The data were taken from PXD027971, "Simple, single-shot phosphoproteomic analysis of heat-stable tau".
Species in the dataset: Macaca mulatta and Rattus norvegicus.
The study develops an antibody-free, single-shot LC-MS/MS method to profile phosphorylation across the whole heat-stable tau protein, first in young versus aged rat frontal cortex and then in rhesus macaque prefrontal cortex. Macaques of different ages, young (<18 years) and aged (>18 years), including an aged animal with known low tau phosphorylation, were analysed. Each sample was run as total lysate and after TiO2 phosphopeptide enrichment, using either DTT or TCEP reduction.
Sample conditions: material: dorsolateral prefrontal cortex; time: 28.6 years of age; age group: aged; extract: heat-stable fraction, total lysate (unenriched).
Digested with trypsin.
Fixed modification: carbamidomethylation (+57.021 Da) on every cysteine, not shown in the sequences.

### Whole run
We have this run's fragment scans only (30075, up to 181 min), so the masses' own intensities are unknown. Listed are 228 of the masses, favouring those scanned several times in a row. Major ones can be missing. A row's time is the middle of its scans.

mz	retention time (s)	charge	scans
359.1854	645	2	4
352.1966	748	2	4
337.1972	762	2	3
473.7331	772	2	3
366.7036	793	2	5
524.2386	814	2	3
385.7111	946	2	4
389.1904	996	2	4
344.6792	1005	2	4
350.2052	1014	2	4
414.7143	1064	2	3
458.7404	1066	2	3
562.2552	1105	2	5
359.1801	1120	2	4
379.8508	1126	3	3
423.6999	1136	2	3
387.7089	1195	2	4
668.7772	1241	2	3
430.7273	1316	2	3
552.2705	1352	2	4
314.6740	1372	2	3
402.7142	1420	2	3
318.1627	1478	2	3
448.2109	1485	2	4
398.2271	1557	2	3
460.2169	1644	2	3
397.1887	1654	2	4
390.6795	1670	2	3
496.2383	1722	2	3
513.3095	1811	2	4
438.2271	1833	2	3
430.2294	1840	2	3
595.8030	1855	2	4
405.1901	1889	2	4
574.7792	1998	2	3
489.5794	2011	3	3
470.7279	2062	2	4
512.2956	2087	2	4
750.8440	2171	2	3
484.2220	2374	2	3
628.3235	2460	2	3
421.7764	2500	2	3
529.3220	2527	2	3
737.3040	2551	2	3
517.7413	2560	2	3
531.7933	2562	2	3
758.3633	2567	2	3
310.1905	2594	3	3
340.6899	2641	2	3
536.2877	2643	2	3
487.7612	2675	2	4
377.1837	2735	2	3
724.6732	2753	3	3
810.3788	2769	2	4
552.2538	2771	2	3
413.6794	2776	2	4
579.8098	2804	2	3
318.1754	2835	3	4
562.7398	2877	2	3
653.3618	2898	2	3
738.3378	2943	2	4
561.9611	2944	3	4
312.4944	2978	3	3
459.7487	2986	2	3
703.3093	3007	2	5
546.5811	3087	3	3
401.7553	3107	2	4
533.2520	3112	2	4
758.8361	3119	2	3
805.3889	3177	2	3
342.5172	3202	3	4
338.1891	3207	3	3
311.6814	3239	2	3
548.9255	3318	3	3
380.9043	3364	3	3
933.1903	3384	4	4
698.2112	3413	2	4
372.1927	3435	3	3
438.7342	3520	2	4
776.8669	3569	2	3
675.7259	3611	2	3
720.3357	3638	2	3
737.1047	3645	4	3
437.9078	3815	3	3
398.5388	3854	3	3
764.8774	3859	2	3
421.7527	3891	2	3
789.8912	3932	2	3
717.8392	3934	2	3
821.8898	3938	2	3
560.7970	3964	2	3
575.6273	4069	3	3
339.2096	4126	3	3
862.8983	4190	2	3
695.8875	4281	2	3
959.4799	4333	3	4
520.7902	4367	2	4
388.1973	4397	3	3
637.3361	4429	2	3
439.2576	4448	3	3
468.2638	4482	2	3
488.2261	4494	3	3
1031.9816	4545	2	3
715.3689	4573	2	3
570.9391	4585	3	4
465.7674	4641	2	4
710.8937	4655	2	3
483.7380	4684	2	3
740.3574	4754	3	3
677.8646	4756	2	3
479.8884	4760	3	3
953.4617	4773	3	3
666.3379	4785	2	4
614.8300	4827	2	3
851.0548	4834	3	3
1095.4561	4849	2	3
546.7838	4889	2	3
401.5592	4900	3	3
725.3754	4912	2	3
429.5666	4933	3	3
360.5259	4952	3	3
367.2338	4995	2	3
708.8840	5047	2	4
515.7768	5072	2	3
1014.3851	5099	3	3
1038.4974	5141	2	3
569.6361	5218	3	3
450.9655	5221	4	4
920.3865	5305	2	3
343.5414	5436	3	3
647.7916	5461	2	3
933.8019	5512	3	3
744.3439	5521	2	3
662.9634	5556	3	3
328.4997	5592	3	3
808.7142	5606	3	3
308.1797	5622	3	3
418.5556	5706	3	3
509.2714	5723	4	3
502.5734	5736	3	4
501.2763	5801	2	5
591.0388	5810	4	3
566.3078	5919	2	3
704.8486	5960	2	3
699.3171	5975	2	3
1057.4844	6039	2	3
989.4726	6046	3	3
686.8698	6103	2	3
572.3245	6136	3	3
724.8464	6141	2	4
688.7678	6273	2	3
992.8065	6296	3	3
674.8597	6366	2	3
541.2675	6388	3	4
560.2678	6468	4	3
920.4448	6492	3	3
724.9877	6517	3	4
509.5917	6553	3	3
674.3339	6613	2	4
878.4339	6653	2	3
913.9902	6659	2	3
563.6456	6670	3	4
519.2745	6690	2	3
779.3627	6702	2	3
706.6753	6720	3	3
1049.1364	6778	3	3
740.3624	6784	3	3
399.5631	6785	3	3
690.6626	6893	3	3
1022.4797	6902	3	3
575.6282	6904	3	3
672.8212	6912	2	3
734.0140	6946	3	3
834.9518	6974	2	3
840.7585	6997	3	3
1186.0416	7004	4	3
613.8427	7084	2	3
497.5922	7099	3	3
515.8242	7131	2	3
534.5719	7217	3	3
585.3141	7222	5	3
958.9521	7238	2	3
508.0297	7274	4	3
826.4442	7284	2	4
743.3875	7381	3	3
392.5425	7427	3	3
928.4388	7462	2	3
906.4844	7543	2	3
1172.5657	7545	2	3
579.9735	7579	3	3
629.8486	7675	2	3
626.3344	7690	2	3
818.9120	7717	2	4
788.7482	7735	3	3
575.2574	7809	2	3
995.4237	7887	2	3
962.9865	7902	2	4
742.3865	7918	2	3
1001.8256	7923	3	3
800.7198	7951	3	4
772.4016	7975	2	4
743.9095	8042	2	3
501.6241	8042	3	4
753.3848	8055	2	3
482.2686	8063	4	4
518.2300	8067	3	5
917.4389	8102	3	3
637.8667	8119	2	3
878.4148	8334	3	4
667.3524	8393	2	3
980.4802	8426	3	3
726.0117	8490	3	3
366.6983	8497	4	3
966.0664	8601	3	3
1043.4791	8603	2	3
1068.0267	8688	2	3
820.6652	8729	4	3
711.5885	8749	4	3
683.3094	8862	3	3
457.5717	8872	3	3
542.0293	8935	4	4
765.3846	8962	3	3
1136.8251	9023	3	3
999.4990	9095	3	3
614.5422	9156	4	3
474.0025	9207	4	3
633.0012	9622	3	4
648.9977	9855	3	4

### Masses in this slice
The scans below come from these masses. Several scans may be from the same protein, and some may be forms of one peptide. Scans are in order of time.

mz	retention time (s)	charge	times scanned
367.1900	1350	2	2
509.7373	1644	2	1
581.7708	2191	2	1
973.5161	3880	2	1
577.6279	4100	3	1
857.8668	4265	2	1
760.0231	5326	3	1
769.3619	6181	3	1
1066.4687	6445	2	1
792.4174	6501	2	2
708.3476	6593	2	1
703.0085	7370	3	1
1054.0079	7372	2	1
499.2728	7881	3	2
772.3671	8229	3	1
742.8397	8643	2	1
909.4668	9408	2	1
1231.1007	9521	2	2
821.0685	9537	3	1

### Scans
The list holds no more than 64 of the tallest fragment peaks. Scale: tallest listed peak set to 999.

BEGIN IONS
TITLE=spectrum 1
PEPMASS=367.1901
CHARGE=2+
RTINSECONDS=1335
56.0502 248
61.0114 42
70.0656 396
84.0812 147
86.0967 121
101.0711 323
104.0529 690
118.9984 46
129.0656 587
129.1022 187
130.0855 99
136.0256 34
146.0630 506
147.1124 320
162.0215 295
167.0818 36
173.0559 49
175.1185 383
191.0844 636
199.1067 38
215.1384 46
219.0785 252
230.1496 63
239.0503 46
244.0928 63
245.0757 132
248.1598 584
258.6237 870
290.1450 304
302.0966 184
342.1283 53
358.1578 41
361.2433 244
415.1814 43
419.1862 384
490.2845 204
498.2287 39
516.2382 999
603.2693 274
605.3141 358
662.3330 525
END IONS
Explained peaks: -
Sequence: not identified

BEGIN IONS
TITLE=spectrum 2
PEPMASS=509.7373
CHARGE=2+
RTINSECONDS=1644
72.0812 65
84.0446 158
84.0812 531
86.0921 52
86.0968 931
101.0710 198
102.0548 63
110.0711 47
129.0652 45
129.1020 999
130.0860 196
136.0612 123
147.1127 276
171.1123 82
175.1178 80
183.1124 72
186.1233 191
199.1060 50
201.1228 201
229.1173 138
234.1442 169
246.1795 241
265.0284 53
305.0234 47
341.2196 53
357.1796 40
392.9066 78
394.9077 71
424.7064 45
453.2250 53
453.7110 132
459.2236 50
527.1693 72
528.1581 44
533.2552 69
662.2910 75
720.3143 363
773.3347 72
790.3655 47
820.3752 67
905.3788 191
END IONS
Explained peaks:
* 147.1127 = y1 +K
* 246.1795 = y2 +V
* 533.2552 = y5 +GDD
* 662.2910 = y6 +E
* 790.3655 = y7 +Q
* 905.3788 = y8 +D
* 229.1173 = b2 +LD
* 357.1796 = b3 +Q
* 129.1020 = y1-H2O
* 130.0860 = y1-NH3
* 773.3347 = y7-NH3
* 201.1228 = a2
* 72.0812 = imm(V)
* 84.0446 = imm(E-H2O)
* 84.0812 = imm(K-NH3)
* 86.0968 = imm(L/I)
* 101.0710 = imm(Q)
* 102.0548 = imm(E)
Sequence: LDQEGDDVK
Assignment confidence: 99%

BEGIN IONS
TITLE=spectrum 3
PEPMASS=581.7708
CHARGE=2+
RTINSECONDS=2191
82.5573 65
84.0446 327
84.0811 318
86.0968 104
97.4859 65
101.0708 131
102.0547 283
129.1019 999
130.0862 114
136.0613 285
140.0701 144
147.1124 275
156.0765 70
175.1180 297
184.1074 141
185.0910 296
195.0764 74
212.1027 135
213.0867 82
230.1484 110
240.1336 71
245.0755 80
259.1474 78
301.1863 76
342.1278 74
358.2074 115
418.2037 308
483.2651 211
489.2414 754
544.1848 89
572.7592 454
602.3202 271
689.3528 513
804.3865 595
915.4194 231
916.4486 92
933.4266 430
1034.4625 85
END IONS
Explained peaks:
* 175.1180 = y1 +R
* 418.2037 = y3 +NE
* 489.2414 = y4 +A
* 602.3202 = y5 +L
* 689.3528 = y6 +S
* 804.3865 = y7 +D
* 933.4266 = y8 +E
* 1034.4625 = y9 +T
* 915.4194 = y8-H2O
* 212.1027 = b2-H2O
* 213.0867 = b2-NH3
* 342.1278 = b3-NH3
* 544.1848 = b5-NH3
* 101.0708 = a1
* 572.7592 = precursor-H2O++
* 245.0755 = internal-ED
* 84.0446 = imm(E-H2O)
* 86.0968 = imm(L/I)
* 102.0547 = imm(E)
Sequence: QTEDSLANER
Assignment confidence: 99%

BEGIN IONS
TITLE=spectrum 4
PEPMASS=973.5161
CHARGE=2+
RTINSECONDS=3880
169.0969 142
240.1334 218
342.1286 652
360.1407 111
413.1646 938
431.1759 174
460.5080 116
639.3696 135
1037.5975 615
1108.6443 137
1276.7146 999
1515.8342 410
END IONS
Explained peaks:
* 1037.5975 = y10
* 1108.6443 = y11 +A
* 1276.7146 = y13 +PA
* 1515.8342 = y16 +PAA
* 360.1407 = b3 +[Acetyl]-SET
* 431.1759 = b4 +A
* 342.1286 = b3-H2O
* 413.1646 = b4-H2O
* 169.0969 = internal-AP
* 240.1334 = internal-APA
Sequence: [Acetyl]-SETAPAAPAAPAPAEKTPVK
Assignment confidence: 90%

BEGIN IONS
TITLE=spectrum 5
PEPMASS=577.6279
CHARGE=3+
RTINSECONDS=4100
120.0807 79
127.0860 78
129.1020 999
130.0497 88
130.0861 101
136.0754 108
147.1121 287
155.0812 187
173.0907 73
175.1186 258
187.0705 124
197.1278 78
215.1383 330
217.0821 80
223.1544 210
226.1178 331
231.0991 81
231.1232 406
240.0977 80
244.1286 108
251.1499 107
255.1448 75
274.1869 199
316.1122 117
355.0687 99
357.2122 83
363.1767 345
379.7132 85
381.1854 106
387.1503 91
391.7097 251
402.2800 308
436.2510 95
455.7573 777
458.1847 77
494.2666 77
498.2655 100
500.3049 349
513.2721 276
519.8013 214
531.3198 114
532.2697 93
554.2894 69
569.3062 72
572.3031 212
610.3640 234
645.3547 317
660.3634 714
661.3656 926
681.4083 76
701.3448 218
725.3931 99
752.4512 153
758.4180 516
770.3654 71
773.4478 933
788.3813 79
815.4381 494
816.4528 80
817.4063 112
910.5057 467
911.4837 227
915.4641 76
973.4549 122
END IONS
Explained peaks:
* 147.1121 = y1 +K
* 436.2510 = y4 +AFA
* 661.3656 = y6 +PQ
* 758.4180 = y7 +P
* 379.7132 = y7++
* 815.4381 = y8 +G
* 357.2122 = b3 +KLD
* 572.3031 = b5 +QS
* 701.3448 = b6 +E
* 788.3813 = b7 +S
* 973.4549 = b9 +QG
* 129.1020 = y1-H2O
* 130.0861 = y1-NH3
* 554.2894 = b5-H2O
* 770.3654 = b7-H2O
* 120.0807 = imm(F)
Sequence: KLDQSESQGPPQAFAK
Assignment confidence: 99%

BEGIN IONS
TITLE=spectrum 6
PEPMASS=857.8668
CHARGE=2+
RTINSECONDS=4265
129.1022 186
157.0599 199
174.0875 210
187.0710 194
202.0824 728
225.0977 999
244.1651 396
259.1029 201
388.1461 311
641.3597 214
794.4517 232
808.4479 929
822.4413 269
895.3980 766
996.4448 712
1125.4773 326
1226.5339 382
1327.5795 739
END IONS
Explained peaks:
* 244.1651 = y2 +PK
* 895.3980 = y8
* 996.4448 = y9 +T
* 1125.4773 = y10 +E
* 1226.5339 = y11 +T
* 1327.5795 = y12 +T
* 202.0824 = b2 +NS
* 259.1029 = b3 +G
* 388.1461 = b4 +E
* 129.1022 = y1-H2O
* 174.0875 = a2
* 187.0710 = internal-GE
Sequence: NSGETTETSDGMNFPK
Assignment confidence: 99%

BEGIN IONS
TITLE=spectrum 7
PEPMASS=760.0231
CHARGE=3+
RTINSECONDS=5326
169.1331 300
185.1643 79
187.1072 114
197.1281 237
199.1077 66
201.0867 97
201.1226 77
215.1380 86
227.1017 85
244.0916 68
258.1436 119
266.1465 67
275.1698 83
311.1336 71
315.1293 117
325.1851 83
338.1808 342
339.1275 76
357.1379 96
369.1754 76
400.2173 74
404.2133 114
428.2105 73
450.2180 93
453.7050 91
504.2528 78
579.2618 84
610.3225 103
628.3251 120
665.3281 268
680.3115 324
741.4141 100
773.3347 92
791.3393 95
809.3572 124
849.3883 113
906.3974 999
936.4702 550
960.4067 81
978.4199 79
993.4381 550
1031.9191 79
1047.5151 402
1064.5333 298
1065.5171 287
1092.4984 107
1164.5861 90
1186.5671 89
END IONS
Explained peaks:
* 450.2180 = y4
* 579.2618 = y5 +E
* 680.3115 = y6 +T
* 809.3572 = y7 +E
* 906.3974 = y8 +P
* 453.7050 = y8++
* 993.4381 = y9 +S
* 1092.4984 = y10 +V
* 315.1293 = b4
* 428.2105 = b5 +I
* 628.3251 = b7 +TV
* 741.4141 = b8 +I
* 1186.5671 = b12
* 258.1436 = y2-H2O
* 791.3393 = y7-H2O
* 610.3225 = b7-H2O
* 400.2173 = a5
* 187.1072 = internal-VS
* 197.1281 = internal-IT-H2O
* 199.1077 = internal-PE-CO
* 201.1226 = internal-TV
* 215.1380 = internal-IT
* 227.1017 = internal-PE
* 244.0916 = internal-EN
Sequence: AAGDITVIENSDVSPETESSEK
Assignment confidence: 99%

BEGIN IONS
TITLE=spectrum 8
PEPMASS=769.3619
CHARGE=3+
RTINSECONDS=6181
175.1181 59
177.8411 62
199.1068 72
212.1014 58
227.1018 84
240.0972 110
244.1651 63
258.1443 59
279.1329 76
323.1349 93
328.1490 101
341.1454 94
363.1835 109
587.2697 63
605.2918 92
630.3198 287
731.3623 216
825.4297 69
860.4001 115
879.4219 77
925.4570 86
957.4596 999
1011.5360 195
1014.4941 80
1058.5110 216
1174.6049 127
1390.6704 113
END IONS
Explained peaks:
* 175.1181 = y1 +R
* 630.3198 = y5
* 731.3623 = y6 +T
* 860.4001 = y7 +E
* 957.4596 = y8 +P
* 1058.5110 = y9 +T
* 605.2918 = b5
* 240.0972 = b2-H2O
* 341.1454 = b3-H2O
* 199.1068 = internal-TP
* 227.1018 = internal-PE
* 258.1443 = internal-VSA
* 328.1490 = internal-TPE
Sequence: EQTFVSAAGDELTPETPTQER
Assignment confidence: 90%

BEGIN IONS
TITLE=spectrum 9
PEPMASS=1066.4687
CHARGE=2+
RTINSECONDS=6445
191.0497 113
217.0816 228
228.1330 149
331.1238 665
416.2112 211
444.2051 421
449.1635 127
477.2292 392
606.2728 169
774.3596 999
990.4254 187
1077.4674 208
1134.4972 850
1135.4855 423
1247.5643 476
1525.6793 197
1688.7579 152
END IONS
Explained peaks:
* 477.2292 = y4
* 606.2728 = y5 +E
* 774.3596 = y7 +PA
* 990.4254 = y9 +SE
* 1077.4674 = y10 +S
* 1134.4972 = y11 +G
* 1247.5643 = y12 +L
* 1525.6793 = y14 +DY
* 1688.7579 = y15 +Y
* 217.0816 = b2 +SE
* 331.1238 = b3 +N
* 444.2051 = b4 +I
* 416.2112 = a4
* 228.1330 = internal-NI
Sequence: SENIYDYLGSSEPAENESK
Assignment confidence: 99%

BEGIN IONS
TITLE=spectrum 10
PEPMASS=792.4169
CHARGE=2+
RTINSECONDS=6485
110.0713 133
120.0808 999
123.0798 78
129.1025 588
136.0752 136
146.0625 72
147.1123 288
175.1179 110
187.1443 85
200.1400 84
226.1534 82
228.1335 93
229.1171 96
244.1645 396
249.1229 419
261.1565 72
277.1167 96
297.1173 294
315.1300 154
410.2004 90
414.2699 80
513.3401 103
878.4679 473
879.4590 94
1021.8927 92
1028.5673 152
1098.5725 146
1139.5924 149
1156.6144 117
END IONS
Explained peaks:
* 147.1123 = y1 +K
* 244.1645 = y2 +P
* 414.2699 = y4 +GL
* 513.3401 = y5 +V
* 1028.5673 = y10
* 1156.6144 = y11 +Q
* 315.1300 = b3 +EAN
* 129.1025 = y1-H2O
* 226.1534 = y2-H2O
* 1139.5924 = y11-NH3
* 297.1173 = b3-H2O
* 410.2004 = b4-H2O
Sequence: EANIQAIDSEVGLPK
Assignment confidence: 99%

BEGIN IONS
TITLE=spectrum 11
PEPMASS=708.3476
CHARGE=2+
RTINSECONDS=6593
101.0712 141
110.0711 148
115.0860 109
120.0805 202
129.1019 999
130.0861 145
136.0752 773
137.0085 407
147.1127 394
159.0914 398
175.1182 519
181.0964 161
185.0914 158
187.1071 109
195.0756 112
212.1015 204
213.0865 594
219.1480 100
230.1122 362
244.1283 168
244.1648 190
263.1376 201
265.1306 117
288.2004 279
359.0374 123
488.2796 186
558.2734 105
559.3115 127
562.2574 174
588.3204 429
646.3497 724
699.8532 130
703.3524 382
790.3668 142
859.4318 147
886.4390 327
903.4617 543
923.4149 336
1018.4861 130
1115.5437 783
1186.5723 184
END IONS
Explained peaks:
* 175.1182 = y1 +R
* 588.3204 = y4 +LWN
* 703.3524 = y5 +D
* 903.4617 = y7 +SL
* 1018.4861 = y8 +D
* 1115.5437 = y9 +P
* 558.2734 = y9++
* 1186.5723 = y10 +A
* 230.1122 = b2 +QT
* 886.4390 = y7-NH3
* 212.1015 = b2-H2O
* 213.0865 = b2-NH3
* 101.0712 = a1
* 159.0914 = imm(W)
Sequence: QTAPDSLDLWNR
Assignment confidence: 99%

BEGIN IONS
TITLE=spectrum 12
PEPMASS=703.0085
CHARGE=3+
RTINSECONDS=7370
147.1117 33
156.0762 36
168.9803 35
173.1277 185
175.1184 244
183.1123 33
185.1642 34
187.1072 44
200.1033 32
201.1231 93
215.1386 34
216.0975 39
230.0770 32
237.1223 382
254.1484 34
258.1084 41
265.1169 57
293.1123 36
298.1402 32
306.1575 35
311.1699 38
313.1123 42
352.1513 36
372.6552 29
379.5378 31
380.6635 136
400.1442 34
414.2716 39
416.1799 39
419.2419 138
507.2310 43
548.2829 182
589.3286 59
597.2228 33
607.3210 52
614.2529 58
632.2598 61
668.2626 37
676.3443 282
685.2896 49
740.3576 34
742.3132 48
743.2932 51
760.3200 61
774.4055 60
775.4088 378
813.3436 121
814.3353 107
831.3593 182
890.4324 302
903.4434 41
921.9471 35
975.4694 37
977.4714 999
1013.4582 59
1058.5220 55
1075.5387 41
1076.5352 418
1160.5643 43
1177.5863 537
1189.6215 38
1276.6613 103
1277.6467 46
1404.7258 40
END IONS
Explained peaks:
* 175.1184 = y1 +R
* 306.1575 = y2 +M
* 419.2419 = y3 +L
* 548.2829 = y4 +E
* 676.3443 = y5 +Q
* 775.4088 = y6 +V
* 890.4324 = y7 +D
* 977.4714 = y8 +S
* 1076.5352 = y9 +V
* 1177.5863 = y10 +T
* 1276.6613 = y11 +V
* 1404.7258 = y13 +GA
* 216.0975 = b2 +QS
* 632.2598 = b7
* 760.3200 = b9 +AG
* 831.3593 = b10 +A
* 1058.5220 = y9-H2O
* 1160.5643 = y10-NH3
* 313.1123 = b4-NH3
* 400.1442 = b5-NH3
* 614.2529 = b7-H2O
* 685.2896 = b8-H2O
* 742.3132 = b9-H2O
* 743.2932 = b9-NH3
* 813.3436 = b10-H2O
* 814.3353 = b10-NH3
* 1013.4582 = b12-H2O
* 173.1277 = internal-VT-CO
* 183.1123 = internal-VT-H2O
* 187.1072 = internal-VS
* 200.1033 = internal-QA
* 201.1231 = internal-VT
* 258.1084 = internal-QE
Sequence: QSGGSSQAGAVTVSDVQELMR
Assignment confidence: 99%

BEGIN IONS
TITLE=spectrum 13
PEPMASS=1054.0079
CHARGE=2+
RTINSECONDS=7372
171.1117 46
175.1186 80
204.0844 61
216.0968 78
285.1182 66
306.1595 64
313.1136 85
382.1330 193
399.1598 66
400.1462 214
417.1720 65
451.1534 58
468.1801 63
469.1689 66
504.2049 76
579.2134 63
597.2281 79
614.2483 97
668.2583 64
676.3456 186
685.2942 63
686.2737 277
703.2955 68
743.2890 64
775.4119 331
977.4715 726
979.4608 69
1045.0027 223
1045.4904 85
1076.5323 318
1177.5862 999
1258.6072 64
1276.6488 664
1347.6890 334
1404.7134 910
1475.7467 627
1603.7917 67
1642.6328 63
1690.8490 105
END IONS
Same neutral mass as scan 12, in a different charge state and at about the same time. The peaks in common include scan 12's y2, y5, y6, y8, y9, y10, y11 and y13.
Explained peaks:
* 175.1186 = y1 +R
* 306.1595 = y2 +M
* 676.3456 = y5 +QEL
* 775.4119 = y6 +V
* 977.4715 = y8 +SD
* 1076.5323 = y9 +V
* 1177.5862 = y10 +T
* 1276.6488 = y11 +V
* 1347.6890 = y12 +A
* 1404.7134 = y13 +G
* 1475.7467 = y14 +A
* 1603.7917 = y15 +Q
* 1690.8490 = y16 +S
* 216.0968 = b2 +QS
* 417.1720 = b5 +GGS
* 504.2049 = b6 +S
* 703.2955 = b8 +QA
* 313.1136 = b4-NH3
* 399.1598 = b5-H2O
* 400.1462 = b5-NH3
* 614.2483 = b7-H2O
* 685.2942 = b8-H2O
* 686.2737 = b8-NH3
* 743.2890 = b9-NH3
* 1045.0027 = precursor-H2O++
* 1045.4904 = precursor-NH3++
* 171.1117 = internal-AV
Sequence: QSGGSSQAGAVTVSDVQELMR
Assignment confidence: 99%

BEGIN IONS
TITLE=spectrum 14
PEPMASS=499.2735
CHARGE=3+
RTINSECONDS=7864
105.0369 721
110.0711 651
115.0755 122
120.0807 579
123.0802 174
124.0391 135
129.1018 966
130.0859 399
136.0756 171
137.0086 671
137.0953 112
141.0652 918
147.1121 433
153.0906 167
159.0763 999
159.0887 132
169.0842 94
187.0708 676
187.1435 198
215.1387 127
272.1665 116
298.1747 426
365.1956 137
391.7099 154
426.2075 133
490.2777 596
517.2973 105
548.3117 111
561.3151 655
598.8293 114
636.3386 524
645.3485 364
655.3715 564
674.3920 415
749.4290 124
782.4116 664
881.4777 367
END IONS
Explained peaks:
* 147.1121 = y1 +K
* 517.2973 = y4 +LQE
* 645.3485 = y5 +Q
* 782.4116 = y6 +H
* 391.7099 = y6++
* 881.4777 = y7 +V
* 548.3117 = y9++ +TL
* 598.8293 = y10++ +T
* 655.3715 = y11++ +L
* 187.0708 = b2 +GE
* 129.1018 = y1-H2O
* 130.0859 = y1-NH3
* 159.0763 = a2
* 110.0711 = imm(H)
Sequence: GELTTLVHQLQEK
Assignment confidence: 99%

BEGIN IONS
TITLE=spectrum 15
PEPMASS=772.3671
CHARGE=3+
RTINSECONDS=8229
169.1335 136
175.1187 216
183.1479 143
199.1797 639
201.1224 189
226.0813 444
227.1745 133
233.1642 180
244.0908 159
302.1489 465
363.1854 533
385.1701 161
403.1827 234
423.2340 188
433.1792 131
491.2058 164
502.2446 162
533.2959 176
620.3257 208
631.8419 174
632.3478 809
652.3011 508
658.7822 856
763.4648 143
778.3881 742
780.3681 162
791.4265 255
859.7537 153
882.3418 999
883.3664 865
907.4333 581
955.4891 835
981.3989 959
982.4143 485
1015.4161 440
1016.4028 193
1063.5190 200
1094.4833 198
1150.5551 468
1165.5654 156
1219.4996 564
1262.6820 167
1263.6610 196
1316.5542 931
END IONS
Explained peaks:
* 363.1854 = y3 +SEK
* 533.2959 = y5 +GI
* 620.3257 = y6 +S
* 778.3881 = y8 +SA
* 907.4333 = y9 +E
* 1063.5190 = y11 +GV
* 1150.5551 = y12 +S
* 882.3418 = b7
* 981.3989 = b8 +V
* 491.2058 = b8++
* 1094.4833 = b9 +I
* 302.1489 = y6-NH3++
Sequence: EHLDEEEVIASGVESASGISEK
Assignment confidence: 90%

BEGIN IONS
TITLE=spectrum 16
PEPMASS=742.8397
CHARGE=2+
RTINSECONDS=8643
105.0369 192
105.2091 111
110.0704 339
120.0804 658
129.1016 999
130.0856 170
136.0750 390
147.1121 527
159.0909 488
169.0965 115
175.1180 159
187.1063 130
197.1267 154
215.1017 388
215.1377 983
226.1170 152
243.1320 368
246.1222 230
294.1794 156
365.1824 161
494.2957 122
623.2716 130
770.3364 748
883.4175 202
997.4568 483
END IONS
Explained peaks:
* 147.1121 = y1 +K
* 365.1824 = y3 +SM
* 623.2716 = y5 +EE
* 770.3364 = y6 +F
* 883.4175 = y7 +L
* 997.4568 = y8 +N
* 215.1017 = b2 +VD
* 129.1016 = y1-H2O
* 130.0856 = y1-NH3
* 187.1063 = a2
* 120.0804 = imm(F)
* 159.0909 = imm(W)
Sequence: VDSWNLFEESMK
Assignment confidence: 99%

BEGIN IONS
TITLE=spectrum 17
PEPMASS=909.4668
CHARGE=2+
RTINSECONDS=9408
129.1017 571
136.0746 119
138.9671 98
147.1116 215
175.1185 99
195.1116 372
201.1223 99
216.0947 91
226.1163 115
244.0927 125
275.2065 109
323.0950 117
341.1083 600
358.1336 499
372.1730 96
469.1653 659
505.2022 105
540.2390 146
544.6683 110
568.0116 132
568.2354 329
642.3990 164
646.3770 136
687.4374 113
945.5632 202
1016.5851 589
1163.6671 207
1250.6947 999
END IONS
Explained peaks:
* 147.1116 = y1 +K
* 275.2065 = y2 +K
* 646.3770 = y5 +EEL
* 945.5632 = y8 +SLV
* 1016.5851 = y9 +A
* 1163.6671 = y10 +F
* 1250.6947 = y11 +S
* 341.1083 = b3 +[Gln->pyro-Glu]-QND
* 469.1653 = b4 +Q
* 568.2354 = b5 +V
* 129.1017 = y1-H2O
* 323.0950 = b3-H2O
* 540.2390 = a5
* 201.1223 = internal-SL
* 244.0927 = internal-DQ
* 358.1336 = internal-NDQ
* 372.1730 = internal-EEL
Sequence: [Gln->pyro-Glu]-QNDQVSFASLVEELKK
Assignment confidence: 99%

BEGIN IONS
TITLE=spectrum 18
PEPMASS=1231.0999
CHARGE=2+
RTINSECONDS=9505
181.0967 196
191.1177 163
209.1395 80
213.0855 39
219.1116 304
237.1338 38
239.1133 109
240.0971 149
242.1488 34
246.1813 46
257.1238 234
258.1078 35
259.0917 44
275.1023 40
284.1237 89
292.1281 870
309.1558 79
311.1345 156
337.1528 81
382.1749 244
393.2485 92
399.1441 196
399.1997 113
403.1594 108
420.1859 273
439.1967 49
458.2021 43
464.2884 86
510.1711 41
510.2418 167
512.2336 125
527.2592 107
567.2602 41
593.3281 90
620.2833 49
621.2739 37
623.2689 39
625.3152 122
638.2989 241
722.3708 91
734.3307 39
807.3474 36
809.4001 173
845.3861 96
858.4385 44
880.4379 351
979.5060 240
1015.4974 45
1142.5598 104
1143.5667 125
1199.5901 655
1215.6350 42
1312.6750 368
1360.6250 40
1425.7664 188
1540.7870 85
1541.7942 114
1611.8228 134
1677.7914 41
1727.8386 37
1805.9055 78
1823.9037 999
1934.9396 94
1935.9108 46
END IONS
Explained peaks:
* 246.1813 = y2 +VK
* 393.2485 = y3 +F
* 464.2884 = y4 +A
* 593.3281 = y5 +E
* 722.3708 = y6 +E
* 809.4001 = y7 +S
* 880.4379 = y8 +A
* 979.5060 = y9 +V
* 1142.5598 = y10 +Y
* 1199.5901 = y11 +G
* 1312.6750 = y12 +I
* 1425.7664 = y13 +I
* 1540.7870 = y14 +D
* 1611.8228 = y15 +A
* 1823.9037 = y17 +PD
* 219.1116 = b2 +AF
* 382.1749 = b3 +Y
* 1805.9055 = y17-H2O
* 1934.9396 = y18-NH3
* 620.2833 = b5-H2O
* 191.1177 = a2
* 213.0855 = internal-PD
* 257.1238 = internal-QQ
* 259.0917 = internal-EE
* 284.1237 = internal-PDA
* 292.1281 = internal-YQ
* 420.1859 = internal-YQQ
* 439.1967 = internal-FYQ
* 512.2336 = internal-PDADI
* 625.3152 = internal-PDADII
* 1143.5667 = y10 M+1
* 1541.7942 = y14 M+1
Sequence: AFYQQPDADIIGYVASEEAFVK
Assignment confidence: 99%

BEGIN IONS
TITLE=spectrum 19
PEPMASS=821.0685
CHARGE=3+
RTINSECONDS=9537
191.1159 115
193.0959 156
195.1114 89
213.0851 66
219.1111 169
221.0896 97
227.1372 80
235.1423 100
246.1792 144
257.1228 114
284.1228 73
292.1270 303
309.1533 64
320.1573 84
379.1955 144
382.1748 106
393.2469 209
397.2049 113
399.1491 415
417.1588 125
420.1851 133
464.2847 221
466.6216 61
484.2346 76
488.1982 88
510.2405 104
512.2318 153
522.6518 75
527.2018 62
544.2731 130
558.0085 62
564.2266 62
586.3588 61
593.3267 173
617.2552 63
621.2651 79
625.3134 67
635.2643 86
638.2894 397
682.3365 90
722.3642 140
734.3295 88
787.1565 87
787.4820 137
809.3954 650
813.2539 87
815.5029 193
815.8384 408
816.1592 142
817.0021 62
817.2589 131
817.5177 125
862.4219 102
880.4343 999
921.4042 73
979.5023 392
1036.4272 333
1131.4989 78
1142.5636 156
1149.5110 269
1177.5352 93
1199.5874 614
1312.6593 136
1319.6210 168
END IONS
The same neutral mass as scan 18, in a different charge state. Shared peaks include that scan's y5, y6, y7, y8, y9, y10, y11 and y12.
Explained peaks:
* 246.1792 = y2 +VK
* 393.2469 = y3 +F
* 464.2847 = y4 +A
* 593.3267 = y5 +E
* 722.3642 = y6 +E
* 809.3954 = y7 +S
* 880.4343 = y8 +A
* 979.5023 = y9 +V
* 1142.5636 = y10 +Y
* 1199.5874 = y11 +G
* 1312.6593 = y12 +I
* 219.1111 = b2 +AF
* 382.1748 = b3 +Y
* 638.2894 = b5 +QQ
* 921.4042 = b8 +PDA
* 1036.4272 = b9 +D
* 1149.5110 = b10 +I
* 1319.6210 = b12 +IG
* 862.4219 = y8-H2O
* 621.2651 = b5-NH3
* 1131.4989 = b10-H2O
* 191.1159 = a2
* 193.0959 = internal-GY-CO
* 213.0851 = internal-PD
* 221.0896 = internal-GY
* 257.1228 = internal-QQ
* 284.1228 = internal-PDA
* 292.1270 = internal-YQ
* 320.1573 = internal-GYV
* 399.1491 = internal-PDAD
* 417.1588 = internal-ASEE
* 420.1851 = internal-YQQ
* 512.2318 = internal-PDADI
* 625.3134 = internal-PDADII
Sequence: AFYQQPDADIIGYVASEEAFVK
Assignment confidence: 99%

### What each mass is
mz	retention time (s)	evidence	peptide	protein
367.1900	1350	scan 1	unknown	-
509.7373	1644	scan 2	LDQEGDDVK	LRRFIP1
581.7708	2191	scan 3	QTEDSLANER	KTN1
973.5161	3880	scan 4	[Acetyl]-SETAPAAPAAPAPAEKTPVK	Histone H1b (A0A8J8XDH1)
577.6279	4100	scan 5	KLDQSESQGPPQAFAK	PSMD9
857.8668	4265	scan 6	NSGETTETSDGMNFPK	PRUNE2
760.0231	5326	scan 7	AAGDITVIENSDVSPETESSEK	KTN1
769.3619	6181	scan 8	EQTFVSAAGDELTPETPTQER	PRUNE2
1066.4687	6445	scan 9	SENIYDYLGSSEPAENESK	PRUNE2
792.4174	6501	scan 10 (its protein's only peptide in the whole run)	EANIQAIDSEVGLPK	non-specific serine/threonine protein kinase (G7N128) (rests on one peptide)
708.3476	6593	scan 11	QTAPDSLDLWNR	PRUNE2
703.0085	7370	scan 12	QSGGSSQAGAVTVSDVQELMR	PSMD9
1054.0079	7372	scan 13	QSGGSSQAGAVTVSDVQELMR	PSMD9
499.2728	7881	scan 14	GELTTLVHQLQEK	KTN1
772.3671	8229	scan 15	EHLDEEEVIASGVESASGISEK	PRUNE2
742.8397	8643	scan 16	VDSWNLFEESMK	PRUNE2
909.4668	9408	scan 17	[Gln->pyro-Glu]-QNDQVSFASLVEELKK	KTN1
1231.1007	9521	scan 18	AFYQQPDADIIGYVASEEAFVK	CLTB
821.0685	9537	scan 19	AFYQQPDADIIGYVASEEAFVK	CLTB

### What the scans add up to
- Scans 3, 7, 14 and 17: 4 peptides of Kinectin 1 (KTN1, A0A1D5R536). These scans cover residues 325-337, 618-627, 786-801 and 1300-1321 of its 1357 residues.
- Scans 5, 12 and 13: 2 peptides of 26S proteasome non-ATPase regulatory subunit 9 (PSMD9, G7N617). These scans cover residues 8-28 and 123-138 of its 223 residues.
- Scans 6, 8, 9, 11, 15 and 16: 6 peptides of Protein prune homolog 2 (PRUNE2, A0A1D5QMC1). These scans cover residues 915-926, 1105-1116, 1336-1357, 1438-1453, 1733-1751 and 1936-1956 of its 3119 residues.